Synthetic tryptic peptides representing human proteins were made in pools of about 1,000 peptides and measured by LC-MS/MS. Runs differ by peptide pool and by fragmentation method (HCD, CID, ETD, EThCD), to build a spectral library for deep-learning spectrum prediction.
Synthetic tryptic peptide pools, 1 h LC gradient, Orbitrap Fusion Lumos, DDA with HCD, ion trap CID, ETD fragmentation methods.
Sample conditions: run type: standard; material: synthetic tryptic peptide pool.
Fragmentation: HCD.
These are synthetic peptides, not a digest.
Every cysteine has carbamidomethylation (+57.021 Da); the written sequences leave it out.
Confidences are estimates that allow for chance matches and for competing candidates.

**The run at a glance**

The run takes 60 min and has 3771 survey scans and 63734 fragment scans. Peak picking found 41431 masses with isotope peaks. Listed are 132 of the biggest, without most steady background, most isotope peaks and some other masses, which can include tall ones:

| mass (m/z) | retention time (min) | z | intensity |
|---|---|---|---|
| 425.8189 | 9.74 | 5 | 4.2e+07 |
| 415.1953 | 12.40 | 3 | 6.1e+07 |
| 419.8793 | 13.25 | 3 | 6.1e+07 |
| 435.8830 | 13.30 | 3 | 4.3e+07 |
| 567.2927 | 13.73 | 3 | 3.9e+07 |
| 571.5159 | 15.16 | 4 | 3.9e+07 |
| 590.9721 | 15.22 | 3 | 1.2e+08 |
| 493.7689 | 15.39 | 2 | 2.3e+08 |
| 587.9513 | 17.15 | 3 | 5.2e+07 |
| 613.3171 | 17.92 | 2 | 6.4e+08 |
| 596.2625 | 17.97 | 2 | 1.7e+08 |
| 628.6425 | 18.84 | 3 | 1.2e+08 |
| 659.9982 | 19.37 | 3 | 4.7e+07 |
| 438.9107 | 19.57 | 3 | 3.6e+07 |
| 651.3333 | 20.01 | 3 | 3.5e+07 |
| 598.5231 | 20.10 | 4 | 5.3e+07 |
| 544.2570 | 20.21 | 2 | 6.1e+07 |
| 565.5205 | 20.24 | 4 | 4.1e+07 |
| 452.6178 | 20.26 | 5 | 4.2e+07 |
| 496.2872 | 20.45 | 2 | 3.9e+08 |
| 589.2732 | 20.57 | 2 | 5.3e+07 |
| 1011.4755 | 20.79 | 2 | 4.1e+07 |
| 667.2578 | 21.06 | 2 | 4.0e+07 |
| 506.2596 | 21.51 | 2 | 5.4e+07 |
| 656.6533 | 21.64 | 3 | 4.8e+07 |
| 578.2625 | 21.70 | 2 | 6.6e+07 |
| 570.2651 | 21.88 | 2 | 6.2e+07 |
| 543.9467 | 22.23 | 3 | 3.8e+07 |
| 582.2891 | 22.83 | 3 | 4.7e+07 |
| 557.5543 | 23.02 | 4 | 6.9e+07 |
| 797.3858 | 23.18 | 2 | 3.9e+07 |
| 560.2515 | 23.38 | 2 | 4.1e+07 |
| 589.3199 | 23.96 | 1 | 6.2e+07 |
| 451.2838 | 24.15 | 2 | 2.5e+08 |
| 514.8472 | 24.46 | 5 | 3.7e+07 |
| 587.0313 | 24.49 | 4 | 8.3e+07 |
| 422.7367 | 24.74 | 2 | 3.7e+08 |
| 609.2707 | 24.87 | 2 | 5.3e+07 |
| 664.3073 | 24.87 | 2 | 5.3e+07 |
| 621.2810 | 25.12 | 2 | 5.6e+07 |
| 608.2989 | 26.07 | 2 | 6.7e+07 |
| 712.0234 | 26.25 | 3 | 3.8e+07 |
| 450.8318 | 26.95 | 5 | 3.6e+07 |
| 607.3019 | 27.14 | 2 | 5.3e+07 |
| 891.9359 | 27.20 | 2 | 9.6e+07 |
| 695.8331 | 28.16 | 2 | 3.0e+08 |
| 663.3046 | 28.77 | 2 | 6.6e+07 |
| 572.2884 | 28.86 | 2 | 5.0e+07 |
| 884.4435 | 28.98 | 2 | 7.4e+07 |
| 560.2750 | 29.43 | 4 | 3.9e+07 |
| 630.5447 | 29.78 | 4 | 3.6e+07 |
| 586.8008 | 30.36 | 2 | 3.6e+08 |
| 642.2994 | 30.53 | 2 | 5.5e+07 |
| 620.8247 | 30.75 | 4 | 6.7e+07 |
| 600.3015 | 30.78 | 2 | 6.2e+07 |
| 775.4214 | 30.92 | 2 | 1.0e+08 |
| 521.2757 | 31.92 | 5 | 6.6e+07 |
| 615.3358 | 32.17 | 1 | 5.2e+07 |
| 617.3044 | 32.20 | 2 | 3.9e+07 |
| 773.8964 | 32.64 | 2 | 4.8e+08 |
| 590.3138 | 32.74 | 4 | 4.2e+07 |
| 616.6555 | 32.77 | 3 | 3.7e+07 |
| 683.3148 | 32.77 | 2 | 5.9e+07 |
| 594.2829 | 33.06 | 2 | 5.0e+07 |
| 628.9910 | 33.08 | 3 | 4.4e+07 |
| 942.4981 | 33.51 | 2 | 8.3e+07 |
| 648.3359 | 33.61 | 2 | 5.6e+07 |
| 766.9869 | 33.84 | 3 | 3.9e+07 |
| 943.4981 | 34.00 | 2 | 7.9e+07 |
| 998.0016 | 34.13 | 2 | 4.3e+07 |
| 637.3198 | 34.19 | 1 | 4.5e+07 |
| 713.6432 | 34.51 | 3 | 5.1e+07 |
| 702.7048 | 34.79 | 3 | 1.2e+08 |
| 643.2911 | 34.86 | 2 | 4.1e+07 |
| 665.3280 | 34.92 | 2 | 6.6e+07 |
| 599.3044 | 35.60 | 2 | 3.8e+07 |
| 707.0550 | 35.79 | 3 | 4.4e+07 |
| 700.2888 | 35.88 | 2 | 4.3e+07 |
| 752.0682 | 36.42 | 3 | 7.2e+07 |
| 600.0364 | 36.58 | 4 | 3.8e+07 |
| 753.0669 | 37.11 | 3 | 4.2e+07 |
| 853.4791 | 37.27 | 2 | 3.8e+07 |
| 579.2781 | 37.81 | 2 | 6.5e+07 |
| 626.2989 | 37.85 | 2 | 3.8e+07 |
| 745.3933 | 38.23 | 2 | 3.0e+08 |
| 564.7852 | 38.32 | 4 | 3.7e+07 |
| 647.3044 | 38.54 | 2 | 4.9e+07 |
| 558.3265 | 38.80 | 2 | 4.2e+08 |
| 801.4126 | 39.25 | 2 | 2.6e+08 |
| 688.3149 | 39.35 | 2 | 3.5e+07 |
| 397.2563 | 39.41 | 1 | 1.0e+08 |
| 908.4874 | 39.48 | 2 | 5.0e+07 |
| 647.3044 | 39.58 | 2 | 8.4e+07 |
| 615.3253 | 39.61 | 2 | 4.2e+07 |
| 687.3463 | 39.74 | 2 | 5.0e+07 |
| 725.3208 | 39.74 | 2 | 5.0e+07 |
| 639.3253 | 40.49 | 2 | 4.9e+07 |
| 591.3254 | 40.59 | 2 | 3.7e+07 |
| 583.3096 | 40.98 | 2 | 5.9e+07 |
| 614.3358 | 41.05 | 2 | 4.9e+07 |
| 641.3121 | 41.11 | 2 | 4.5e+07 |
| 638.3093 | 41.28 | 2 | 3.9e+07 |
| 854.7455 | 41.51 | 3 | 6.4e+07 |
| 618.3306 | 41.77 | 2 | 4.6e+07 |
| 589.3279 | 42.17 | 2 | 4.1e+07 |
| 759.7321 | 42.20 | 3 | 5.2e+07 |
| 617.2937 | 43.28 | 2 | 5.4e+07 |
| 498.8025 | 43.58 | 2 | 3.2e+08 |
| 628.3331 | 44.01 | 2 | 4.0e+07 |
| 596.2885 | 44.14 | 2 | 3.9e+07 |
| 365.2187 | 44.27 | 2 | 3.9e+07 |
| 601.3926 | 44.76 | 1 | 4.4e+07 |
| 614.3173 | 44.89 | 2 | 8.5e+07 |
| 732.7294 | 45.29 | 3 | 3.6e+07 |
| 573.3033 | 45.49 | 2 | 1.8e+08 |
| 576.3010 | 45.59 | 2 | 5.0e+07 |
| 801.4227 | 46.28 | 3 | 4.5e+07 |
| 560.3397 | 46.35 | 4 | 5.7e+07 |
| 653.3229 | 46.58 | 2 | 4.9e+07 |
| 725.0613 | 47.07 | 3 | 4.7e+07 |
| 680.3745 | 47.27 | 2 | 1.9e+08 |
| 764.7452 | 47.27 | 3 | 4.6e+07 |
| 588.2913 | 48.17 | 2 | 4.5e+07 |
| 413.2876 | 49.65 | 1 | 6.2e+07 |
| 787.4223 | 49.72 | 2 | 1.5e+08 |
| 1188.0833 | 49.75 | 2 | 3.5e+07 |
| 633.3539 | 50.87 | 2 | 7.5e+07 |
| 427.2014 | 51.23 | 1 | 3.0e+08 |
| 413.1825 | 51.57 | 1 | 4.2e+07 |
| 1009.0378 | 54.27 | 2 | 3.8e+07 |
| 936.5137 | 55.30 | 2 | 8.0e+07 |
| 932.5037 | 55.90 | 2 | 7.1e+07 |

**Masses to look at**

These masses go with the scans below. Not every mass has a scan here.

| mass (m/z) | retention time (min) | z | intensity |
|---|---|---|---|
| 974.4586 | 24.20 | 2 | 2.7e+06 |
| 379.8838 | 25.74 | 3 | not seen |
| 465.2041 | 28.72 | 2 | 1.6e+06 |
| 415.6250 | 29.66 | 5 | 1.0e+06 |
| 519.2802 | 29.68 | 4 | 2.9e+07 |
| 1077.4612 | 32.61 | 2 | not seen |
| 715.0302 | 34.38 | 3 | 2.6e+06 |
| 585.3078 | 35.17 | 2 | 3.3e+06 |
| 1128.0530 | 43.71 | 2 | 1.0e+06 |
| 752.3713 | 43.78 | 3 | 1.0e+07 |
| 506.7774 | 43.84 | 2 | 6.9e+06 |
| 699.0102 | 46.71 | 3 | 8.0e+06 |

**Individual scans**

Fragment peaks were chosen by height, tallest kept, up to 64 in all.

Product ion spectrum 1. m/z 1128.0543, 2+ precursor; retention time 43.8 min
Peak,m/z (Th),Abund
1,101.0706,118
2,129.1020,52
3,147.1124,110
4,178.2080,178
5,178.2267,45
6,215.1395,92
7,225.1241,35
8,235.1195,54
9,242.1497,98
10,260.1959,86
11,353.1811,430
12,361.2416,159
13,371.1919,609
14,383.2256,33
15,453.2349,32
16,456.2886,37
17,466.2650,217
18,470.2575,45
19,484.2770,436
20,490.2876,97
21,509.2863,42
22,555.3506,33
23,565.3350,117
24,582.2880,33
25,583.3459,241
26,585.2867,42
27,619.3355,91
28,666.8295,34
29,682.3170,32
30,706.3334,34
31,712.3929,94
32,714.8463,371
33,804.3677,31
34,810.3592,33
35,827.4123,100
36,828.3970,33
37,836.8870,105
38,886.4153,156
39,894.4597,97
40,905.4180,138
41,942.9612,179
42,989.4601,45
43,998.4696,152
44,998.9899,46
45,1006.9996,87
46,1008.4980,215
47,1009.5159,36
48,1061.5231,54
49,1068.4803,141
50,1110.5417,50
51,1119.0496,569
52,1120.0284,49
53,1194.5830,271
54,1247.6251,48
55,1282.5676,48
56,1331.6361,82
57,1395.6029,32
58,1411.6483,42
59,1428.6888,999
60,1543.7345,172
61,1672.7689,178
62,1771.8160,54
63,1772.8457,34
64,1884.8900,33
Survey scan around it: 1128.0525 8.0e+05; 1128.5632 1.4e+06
Sequence: ELQLVEDPHWNFQEETLK
Certainty: confident, 99%
Interpreted peaks: Imm-Q 101.0706; y1-H2O 129.1020; y1 147.1124; a2 215.1395; b2-H2O 225.1241; internal-PH 235.1195; internal-LQ 242.1497; y2 260.1959; b3-H2O 353.1811; y3 361.2416; b3 371.1919; a4 456.2886; b4-H2O 466.2650; internal-QLVE 470.2575; b4 484.2770; y4 490.2876; a5 555.3506; b5-H2O 565.3350; b5 583.3459; y5 619.3355; internal-PHWNF 682.3170; y11-NH3++ 706.3334; b6 712.3929; y11++ 714.8463; internal-PHWNFQ 810.3592; b7 827.4123; y13++ 836.8870; y14++ 886.4153; y7 894.4597; y15++ 942.9612; b16-H2O++ 989.4601; b16++ 998.4696; y16++ 1006.9996; y8 1008.4980; y8 isotope 1009.5159; b9 1061.5231; precursor-H2O++ 1119.0496; y9 1194.5830; b10 1247.6251; y10 1331.6361; y11-NH3 1411.6483; y11 1428.6888; y12 1543.7345; y13 1672.7689; y14 1771.8160; y14 isotope 1772.8457; y15 1884.8900

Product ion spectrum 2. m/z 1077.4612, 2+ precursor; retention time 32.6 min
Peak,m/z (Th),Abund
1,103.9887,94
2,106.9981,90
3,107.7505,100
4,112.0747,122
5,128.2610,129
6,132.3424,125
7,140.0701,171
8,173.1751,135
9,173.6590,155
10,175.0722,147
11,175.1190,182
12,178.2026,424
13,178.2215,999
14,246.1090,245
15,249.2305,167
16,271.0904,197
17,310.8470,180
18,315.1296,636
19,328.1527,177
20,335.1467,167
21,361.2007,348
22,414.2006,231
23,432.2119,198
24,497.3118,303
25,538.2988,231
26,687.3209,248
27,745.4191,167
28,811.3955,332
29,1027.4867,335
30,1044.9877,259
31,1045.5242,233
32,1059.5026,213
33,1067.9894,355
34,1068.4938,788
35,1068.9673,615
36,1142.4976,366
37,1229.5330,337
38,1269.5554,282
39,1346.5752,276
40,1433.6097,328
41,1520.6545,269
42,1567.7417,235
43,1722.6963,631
Sequence: SASVSDSSGFSDSESADSLYR
Certainty: fairly confident, 90%
Alternatives: SASSVDSSGFSDSESADSLYR - doubtful, 10%
Interpreted peaks for the leading candidate: internal-SS 175.0722; y1 175.1190; b3 246.1090; b5-H2O 414.2006; b5 432.2119; y4 538.2988; y7 811.3955; y10 1142.4976; y11 1229.5330; y13 1433.6097; y14 1520.6545; y16 1722.6963

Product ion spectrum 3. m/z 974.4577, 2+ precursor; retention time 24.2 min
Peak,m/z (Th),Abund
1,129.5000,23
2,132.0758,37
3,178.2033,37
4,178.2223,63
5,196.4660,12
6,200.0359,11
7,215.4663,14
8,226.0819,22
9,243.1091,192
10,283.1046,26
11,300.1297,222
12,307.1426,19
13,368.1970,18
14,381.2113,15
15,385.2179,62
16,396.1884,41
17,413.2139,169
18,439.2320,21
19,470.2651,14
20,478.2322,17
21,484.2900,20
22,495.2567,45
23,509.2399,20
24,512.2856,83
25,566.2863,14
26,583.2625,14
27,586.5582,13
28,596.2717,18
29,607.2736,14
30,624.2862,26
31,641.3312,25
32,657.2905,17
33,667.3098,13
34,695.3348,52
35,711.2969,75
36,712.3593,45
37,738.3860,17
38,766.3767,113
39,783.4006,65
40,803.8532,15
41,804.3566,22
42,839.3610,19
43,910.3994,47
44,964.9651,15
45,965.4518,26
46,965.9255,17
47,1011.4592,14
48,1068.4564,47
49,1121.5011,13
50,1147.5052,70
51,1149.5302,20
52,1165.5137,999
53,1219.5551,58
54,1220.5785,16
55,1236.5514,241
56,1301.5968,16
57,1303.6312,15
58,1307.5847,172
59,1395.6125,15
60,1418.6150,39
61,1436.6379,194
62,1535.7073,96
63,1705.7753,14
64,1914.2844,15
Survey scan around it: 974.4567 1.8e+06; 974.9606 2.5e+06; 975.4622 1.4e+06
Sequence: NQGLVEAAPGTAQSDTTCK
Certainty: confident, 99%
Interpreted peaks: b2-NH3 226.0819; b2 243.1091; b3-NH3 283.1046; b3 300.1297; y2 307.1426; a4 385.2179; b4-NH3 396.1884; b4 413.2139; a5 484.2900; b5-NH3 495.2567; y4 509.2399; b5 512.2856; y11++ 583.2625; b6 641.3312; b7-NH3 695.3348; y6 711.2969; b7 712.3593; b8-NH3 766.3767; b8 783.4006; y7 839.3610; y8 910.3994; precursor-H2O++ 965.4518; precursor-NH3++ 965.9255; y9 1011.4592; y10 1068.4564; y11-H2O 1147.5052; y11 1165.5137; y12-NH3 1219.5551; b13-NH3 1220.5785; y12 1236.5514; y13 1307.5847; y14-H2O 1418.6150; y14 1436.6379; y15 1535.7073; y17 1705.7753

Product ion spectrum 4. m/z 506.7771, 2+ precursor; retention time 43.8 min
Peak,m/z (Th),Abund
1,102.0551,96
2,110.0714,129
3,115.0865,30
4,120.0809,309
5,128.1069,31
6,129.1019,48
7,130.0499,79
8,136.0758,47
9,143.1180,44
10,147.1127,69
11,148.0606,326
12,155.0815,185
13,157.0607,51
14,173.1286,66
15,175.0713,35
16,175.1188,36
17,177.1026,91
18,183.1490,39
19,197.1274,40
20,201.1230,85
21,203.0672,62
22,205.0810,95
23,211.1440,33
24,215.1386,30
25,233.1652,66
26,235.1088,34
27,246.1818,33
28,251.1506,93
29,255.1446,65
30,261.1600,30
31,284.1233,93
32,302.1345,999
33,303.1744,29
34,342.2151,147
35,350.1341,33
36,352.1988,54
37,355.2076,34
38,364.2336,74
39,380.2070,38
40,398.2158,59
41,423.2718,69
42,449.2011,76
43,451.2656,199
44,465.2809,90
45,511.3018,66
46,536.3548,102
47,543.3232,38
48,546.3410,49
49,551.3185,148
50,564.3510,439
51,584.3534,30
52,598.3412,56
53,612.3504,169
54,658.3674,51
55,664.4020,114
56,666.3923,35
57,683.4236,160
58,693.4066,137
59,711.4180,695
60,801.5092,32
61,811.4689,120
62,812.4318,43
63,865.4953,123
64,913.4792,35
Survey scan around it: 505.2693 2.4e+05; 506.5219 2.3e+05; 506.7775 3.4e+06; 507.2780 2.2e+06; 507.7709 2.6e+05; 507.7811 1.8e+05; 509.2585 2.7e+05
Sequence: VTLHLFPGE
Certainty: confident, 99%
Interpreted peaks: Imm-E 102.0551; Imm-H 110.0714; Imm-F 120.0809; y1-H2O 130.0499; y1 148.0606; internal-PG 155.0815; a2 173.1286; internal-TL-H2O 197.1274; b2 201.1230; y2 205.0810; internal-TL 215.1386; internal-LF-CO 233.1652; internal-LH 251.1506; internal-LF 261.1600; y3-H2O 284.1233; y3 302.1345; internal-TLH 352.1988; internal-LHL 364.2336; internal-HLF 398.2158; a4 423.2718; y4 449.2011; b4 451.2656; internal-TLHL 465.2809; internal-LHLF 511.3018; a5 536.3548; b5-H2O 546.3410; b5 564.3510; a6 683.4236; b6-H2O 693.4066; b6 711.4180; y7 812.4318; b8 865.4953; y8 913.4792

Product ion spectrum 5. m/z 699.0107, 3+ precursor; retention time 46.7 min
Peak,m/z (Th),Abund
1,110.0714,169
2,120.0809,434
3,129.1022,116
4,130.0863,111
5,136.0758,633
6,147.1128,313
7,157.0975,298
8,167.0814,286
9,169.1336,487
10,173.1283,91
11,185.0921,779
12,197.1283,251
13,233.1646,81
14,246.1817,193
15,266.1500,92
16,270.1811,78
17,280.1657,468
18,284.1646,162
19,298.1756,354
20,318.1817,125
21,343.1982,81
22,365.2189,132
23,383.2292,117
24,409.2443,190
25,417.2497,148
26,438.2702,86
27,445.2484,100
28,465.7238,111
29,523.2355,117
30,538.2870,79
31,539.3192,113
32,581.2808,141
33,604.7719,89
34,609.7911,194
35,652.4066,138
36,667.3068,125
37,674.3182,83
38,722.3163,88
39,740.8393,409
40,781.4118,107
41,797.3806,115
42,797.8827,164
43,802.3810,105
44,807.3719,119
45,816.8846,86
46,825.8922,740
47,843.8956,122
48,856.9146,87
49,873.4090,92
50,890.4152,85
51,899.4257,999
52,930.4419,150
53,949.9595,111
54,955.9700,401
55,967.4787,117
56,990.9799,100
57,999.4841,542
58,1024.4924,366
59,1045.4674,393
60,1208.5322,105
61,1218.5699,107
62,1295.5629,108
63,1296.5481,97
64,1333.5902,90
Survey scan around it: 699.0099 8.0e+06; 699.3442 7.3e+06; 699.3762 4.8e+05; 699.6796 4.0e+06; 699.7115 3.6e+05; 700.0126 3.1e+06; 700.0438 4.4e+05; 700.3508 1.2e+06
Sequence: PSIFGIFDGHGGETAAEYVK
Certainty: confident, 99%
Interpreted peaks: Imm-H 110.0714; Imm-F 120.0809; y1-H2O 129.1022; y1-NH3 130.0863; Imm-Y 136.0758; y1 147.1128; a2 157.0975; b2-H2O 167.0814; b2 185.0921; y2 246.1817; a3 270.1811; b3-H2O 280.1657; b3 298.1756; internal-IFG 318.1817; y3 409.2443; a4 417.2497; b4 445.2484; y4 538.2870; y11++ 581.2808; y12++ 609.7911; y13++ 667.3068; y14++ 740.8393; y7 781.4118; y15++ 797.3806; y15++ isotope 797.8827; y16-H2O++ 816.8846; y16++ 825.8922; b17++ 843.8956; y17-H2O++ 890.4152; y17++ 899.4257; y18++ 955.9700; y9 967.4787; y19-NH3++ 990.9799; y19++ 999.4841; y10 1024.4924; y12 1218.5699; y13 1333.5902

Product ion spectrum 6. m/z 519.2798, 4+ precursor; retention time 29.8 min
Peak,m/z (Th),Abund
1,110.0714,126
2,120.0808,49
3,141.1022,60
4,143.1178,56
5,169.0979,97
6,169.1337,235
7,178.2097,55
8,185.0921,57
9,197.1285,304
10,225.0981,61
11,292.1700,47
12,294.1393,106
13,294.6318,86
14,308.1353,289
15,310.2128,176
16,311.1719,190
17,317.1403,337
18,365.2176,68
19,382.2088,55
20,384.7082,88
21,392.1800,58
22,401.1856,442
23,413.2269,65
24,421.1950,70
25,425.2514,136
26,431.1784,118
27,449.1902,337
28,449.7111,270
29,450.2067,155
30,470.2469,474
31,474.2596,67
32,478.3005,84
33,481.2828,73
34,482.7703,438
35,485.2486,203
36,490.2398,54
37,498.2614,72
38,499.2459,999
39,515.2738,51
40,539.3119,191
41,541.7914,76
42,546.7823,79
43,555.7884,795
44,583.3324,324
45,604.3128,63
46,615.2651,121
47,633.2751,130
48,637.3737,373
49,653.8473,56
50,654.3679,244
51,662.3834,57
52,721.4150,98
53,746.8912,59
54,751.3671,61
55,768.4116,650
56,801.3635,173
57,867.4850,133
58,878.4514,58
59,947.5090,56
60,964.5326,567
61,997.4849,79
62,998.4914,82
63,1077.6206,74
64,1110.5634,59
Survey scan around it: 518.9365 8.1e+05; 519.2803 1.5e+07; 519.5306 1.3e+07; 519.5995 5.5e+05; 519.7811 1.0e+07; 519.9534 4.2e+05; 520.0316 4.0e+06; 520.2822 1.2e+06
Sequence: HSSHPSPAPVLPVNALGHTR
Certainty: confident, 99%
Interpreted peaks: Imm-H 110.0714; internal-PA-CO 141.1022; internal-PA 169.0979; internal-PV-CO 169.1337; internal-PS 185.0921; internal-PV 197.1285; b2 225.0981; y5++ 292.1700; b6-H2O++ 308.1353; internal-PVL 310.2128; internal-PVN 311.1719; b6++ 317.1403; internal-PAPV 365.2176; internal-PVNA 382.2088; y7++ 384.7082; b8-H2O++ 392.1800; b8++ 401.1856; y3 413.2269; a4 421.1950; y12+++ 425.2514; b4-H2O 431.1784; b4 449.1902; b9++ 449.7111; b9++ isotope 450.2067; y4 470.2469; internal-PAPVL 478.3005; y14+++ 481.2828; y9++ 482.7703; b10-H2O++ 490.2398; b10++ 499.2459; y10++ 539.3119; b11-H2O++ 546.7823; b11++ 555.7884; y5 583.3324; b12++ 604.3128; b6-H2O 615.2651; b6 633.2751; y12++ 637.3737; b13++ 653.8473; y6 654.3679; y14++ 721.4150; y7 768.4116; b8 801.3635; y8 867.4850; y9-NH3 947.5090; y9 964.5326; b10 997.4849; b10 isotope 998.4914; y10 1077.6206; b11 1110.5634

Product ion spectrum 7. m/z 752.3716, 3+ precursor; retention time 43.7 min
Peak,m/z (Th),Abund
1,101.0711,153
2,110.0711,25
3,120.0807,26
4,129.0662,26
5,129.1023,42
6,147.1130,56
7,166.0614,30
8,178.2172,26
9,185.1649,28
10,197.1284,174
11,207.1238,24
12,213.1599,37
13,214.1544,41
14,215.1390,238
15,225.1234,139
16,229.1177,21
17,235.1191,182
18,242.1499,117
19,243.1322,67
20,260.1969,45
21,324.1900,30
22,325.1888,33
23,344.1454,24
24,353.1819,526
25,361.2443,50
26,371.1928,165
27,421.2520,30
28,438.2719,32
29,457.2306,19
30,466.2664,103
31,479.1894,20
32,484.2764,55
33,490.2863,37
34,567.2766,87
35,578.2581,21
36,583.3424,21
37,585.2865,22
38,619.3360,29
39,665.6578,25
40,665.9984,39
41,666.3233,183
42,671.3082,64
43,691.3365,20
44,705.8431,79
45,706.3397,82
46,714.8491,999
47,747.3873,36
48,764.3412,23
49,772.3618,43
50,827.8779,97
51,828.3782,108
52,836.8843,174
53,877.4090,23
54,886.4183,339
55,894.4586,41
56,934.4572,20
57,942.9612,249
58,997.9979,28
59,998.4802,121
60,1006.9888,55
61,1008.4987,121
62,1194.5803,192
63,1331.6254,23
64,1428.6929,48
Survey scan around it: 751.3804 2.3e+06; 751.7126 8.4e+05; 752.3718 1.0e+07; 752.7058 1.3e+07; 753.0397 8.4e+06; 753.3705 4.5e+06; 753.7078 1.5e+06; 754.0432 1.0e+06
Same neutral mass as scan 1, in a different charge state and at about the same time. Recurring here: scan 1's y8, y9, y11, y11++, y13++, y14++, y15++ and y16++.
Sequence: ELQLVEDPHWNFQEETLK
Certainty: confident, 99%
Interpreted peaks: Imm-Q 101.0711; Imm-H 110.0711; Imm-F 120.0807; y1-H2O 129.1023; y1 147.1130; internal-LV-CO 185.1649; internal-PH-CO 207.1238; internal-LV 213.1599; internal-LQ-CO 214.1544; a2 215.1390; b2-H2O 225.1234; internal-VE 229.1177; internal-PH 235.1191; internal-LQ 242.1499; b2 243.1322; y2 260.1969; internal-VED 344.1454; b3-H2O 353.1819; y3 361.2443; b3 371.1928; internal-LVED 457.2306; b4-H2O 466.2664; internal-EDPH 479.1894; b4 484.2764; y4 490.2863; b5 583.3424; y5 619.3360; y10++ 666.3233; y11-H2O++ 705.8431; y11-NH3++ 706.3397; y11++ 714.8491; y6 747.3873; y12++ 772.3618; y13-H2O++ 827.8779; y13-NH3++ 828.3782; y13++ 836.8843; y14++ 886.4183; y7 894.4586; y15++ 942.9612; y16++ 1006.9888; y8 1008.4987; y9 1194.5803; y11 1428.6929

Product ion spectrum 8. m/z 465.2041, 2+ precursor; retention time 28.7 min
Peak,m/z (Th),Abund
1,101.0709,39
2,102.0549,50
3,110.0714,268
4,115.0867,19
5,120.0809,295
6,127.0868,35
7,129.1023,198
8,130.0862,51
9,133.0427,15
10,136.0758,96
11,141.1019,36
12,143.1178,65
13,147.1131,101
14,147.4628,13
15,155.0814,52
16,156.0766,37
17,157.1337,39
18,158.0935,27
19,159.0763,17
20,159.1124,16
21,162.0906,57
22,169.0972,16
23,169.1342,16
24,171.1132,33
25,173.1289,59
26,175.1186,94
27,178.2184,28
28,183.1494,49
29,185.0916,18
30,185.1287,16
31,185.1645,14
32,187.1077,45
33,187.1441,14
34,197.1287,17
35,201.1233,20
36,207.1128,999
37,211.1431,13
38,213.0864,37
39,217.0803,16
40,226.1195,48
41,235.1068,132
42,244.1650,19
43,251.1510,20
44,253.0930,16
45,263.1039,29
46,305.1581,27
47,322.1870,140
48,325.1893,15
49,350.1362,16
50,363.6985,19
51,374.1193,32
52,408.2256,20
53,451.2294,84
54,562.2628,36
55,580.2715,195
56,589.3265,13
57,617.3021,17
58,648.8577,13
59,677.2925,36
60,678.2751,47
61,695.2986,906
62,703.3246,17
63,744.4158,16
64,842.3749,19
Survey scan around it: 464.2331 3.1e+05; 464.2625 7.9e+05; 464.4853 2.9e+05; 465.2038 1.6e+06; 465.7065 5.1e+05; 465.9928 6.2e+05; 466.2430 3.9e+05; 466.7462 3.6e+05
Sequence: SFDEEFR
Certainty: confident, 99%
Interpreted peaks: Imm-E 102.0549; Imm-F 120.0809; y1-NH3 158.0935; y1 175.1186; a2 207.1128; b2 235.1068; internal-FD 263.1039; y2-NH3 305.1581; y2 322.1870; b3 350.1362; internal-DEE 374.1193; y3 451.2294; y4-H2O 562.2628; y4 580.2715; y5-H2O 677.2925; y5-NH3 678.2751; y5 695.2986; y6 842.3749

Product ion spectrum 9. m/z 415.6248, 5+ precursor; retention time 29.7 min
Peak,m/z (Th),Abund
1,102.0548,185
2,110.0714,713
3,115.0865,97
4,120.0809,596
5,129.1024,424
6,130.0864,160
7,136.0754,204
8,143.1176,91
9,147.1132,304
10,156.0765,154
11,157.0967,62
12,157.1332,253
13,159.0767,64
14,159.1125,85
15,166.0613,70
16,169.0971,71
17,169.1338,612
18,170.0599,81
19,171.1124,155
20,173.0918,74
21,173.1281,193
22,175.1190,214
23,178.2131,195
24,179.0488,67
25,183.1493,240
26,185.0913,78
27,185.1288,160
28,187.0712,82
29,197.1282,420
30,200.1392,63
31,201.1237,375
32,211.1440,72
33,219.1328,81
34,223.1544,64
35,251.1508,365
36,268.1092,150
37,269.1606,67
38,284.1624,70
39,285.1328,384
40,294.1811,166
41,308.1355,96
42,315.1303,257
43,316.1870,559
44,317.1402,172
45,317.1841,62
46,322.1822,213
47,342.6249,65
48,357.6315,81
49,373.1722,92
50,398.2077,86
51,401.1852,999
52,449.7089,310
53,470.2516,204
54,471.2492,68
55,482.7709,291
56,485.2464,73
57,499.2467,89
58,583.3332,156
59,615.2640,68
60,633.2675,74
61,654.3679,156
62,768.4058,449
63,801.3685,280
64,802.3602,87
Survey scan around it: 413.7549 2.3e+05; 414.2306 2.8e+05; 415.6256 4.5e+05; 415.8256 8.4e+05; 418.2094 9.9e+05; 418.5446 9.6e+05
The same neutral mass as scan 6, at another charge and at about the same time. Shared peaks include that scan's b8++, b9++, b10++, y4, y5, y6, y7 and y9++.
Sequence: HSSHPSPAPVLPVNALGHTR
Certainty: confident, 99%
Interpreted peaks: Imm-H 110.0714; y1 175.1190; b6-H2O++ 308.1355; b6++ 317.1402; y9+++ 322.1822; b8++ 401.1852; b9++ 449.7089; y4 470.2516; y4 isotope 471.2492; y9++ 482.7709; b10++ 499.2467; y5 583.3332; b6-H2O 615.2640; b6 633.2675; y6 654.3679; y7 768.4058; b8 801.3685; b8 isotope 802.3602

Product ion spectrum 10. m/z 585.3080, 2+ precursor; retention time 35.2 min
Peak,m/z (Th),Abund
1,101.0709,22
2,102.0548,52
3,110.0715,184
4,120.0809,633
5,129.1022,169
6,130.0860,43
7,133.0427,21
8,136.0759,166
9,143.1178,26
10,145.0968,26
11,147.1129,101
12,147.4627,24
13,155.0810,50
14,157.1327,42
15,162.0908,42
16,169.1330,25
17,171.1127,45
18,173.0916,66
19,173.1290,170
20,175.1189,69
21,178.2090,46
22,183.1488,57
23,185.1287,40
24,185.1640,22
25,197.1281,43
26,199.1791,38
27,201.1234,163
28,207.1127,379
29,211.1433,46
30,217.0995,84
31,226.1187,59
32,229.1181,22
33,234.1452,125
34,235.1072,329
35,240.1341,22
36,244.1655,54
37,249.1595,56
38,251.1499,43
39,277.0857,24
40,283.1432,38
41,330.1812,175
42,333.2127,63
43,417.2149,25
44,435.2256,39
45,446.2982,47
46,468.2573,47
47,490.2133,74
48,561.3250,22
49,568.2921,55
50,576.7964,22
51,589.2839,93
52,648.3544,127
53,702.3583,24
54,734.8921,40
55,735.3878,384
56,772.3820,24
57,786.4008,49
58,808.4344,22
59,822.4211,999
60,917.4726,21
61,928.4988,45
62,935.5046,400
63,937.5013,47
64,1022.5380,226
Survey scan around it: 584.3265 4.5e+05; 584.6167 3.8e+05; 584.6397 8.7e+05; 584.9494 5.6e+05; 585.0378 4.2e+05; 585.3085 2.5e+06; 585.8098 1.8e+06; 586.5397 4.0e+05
Sequence: FSISSSDLVSK
Certainty: confident, 99%
Interpreted peaks: Imm-F 120.0809; y1-H2O 129.1022; y1-NH3 130.0860; y1 147.1129; internal-SI-CO 173.1290; internal-SI 201.1234; a2 207.1127; b2-H2O 217.0995; internal-DL 229.1181; y2 234.1452; b2 235.1072; b3-H2O 330.1812; y3 333.2127; b4-H2O 417.2149; b4 435.2256; y4 446.2982; y9++ 468.2573; y5 561.3250; precursor-NH3++ 576.7964; y6 648.3544; y7 735.3878; y8 822.4211; y9 935.5046; y10 1022.5380

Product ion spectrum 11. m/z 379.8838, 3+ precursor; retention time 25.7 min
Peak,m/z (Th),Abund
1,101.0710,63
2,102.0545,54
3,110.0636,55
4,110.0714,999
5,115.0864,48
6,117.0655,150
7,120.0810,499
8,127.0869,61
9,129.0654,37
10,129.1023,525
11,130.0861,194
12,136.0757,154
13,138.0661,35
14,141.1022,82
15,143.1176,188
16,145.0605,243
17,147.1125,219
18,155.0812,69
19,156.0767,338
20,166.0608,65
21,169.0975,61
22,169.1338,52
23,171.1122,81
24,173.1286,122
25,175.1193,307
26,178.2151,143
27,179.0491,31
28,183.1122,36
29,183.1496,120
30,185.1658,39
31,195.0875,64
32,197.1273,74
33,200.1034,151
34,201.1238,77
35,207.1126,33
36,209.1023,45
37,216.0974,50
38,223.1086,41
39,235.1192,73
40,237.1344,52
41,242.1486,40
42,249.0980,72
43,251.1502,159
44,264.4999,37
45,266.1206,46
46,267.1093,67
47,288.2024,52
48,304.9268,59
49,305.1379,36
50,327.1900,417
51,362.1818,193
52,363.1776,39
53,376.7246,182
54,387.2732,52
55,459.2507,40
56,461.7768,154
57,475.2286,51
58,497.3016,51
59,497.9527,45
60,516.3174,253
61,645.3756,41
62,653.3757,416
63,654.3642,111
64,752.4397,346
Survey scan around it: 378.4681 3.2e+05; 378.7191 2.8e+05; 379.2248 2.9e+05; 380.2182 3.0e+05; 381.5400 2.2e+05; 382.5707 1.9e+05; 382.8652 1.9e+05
Sequence: SGAAVVHEIVR
Certainty: confident, 99%
Interpreted peaks: internal-GA-CO 101.0710; Imm-E 102.0545; Imm-H 110.0714; a2 117.0655; internal-GA 129.0654; internal-AV-CO 143.1176; b2 145.0605; internal-AV 171.1122; y1 175.1193; internal-GAA 200.1034; b3 216.0974; internal-VH 237.1344; internal-AAV 242.1486; internal-HE-H2O 249.0980; internal-HE 267.1093; y5++ 327.1900; y6++ 376.7246; y3 387.2732; y8++ 461.7768; y9++ 497.3016; y4 516.3174; y5 653.3757; y6 752.4397

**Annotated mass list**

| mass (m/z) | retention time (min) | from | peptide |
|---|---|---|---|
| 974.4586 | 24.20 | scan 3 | NQGLVEAAPGTAQSDTTCK |
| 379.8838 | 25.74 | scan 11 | SGAAVVHEIVR |
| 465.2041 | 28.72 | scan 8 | SFDEEFR |
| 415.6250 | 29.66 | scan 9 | HSSHPSPAPVLPVNALGHTR |
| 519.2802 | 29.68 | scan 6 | HSSHPSPAPVLPVNALGHTR |
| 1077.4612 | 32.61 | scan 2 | SASVSDSSGFSDSESADSLYR |
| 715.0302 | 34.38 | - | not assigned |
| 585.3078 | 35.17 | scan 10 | FSISSSDLVSK |
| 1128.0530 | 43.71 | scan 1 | ELQLVEDPHWNFQEETLK |
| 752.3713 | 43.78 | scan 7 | ELQLVEDPHWNFQEETLK |
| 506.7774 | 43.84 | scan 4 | VTLHLFPGE |
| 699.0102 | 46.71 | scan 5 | PSIFGIFDGHGGETAAEYVK |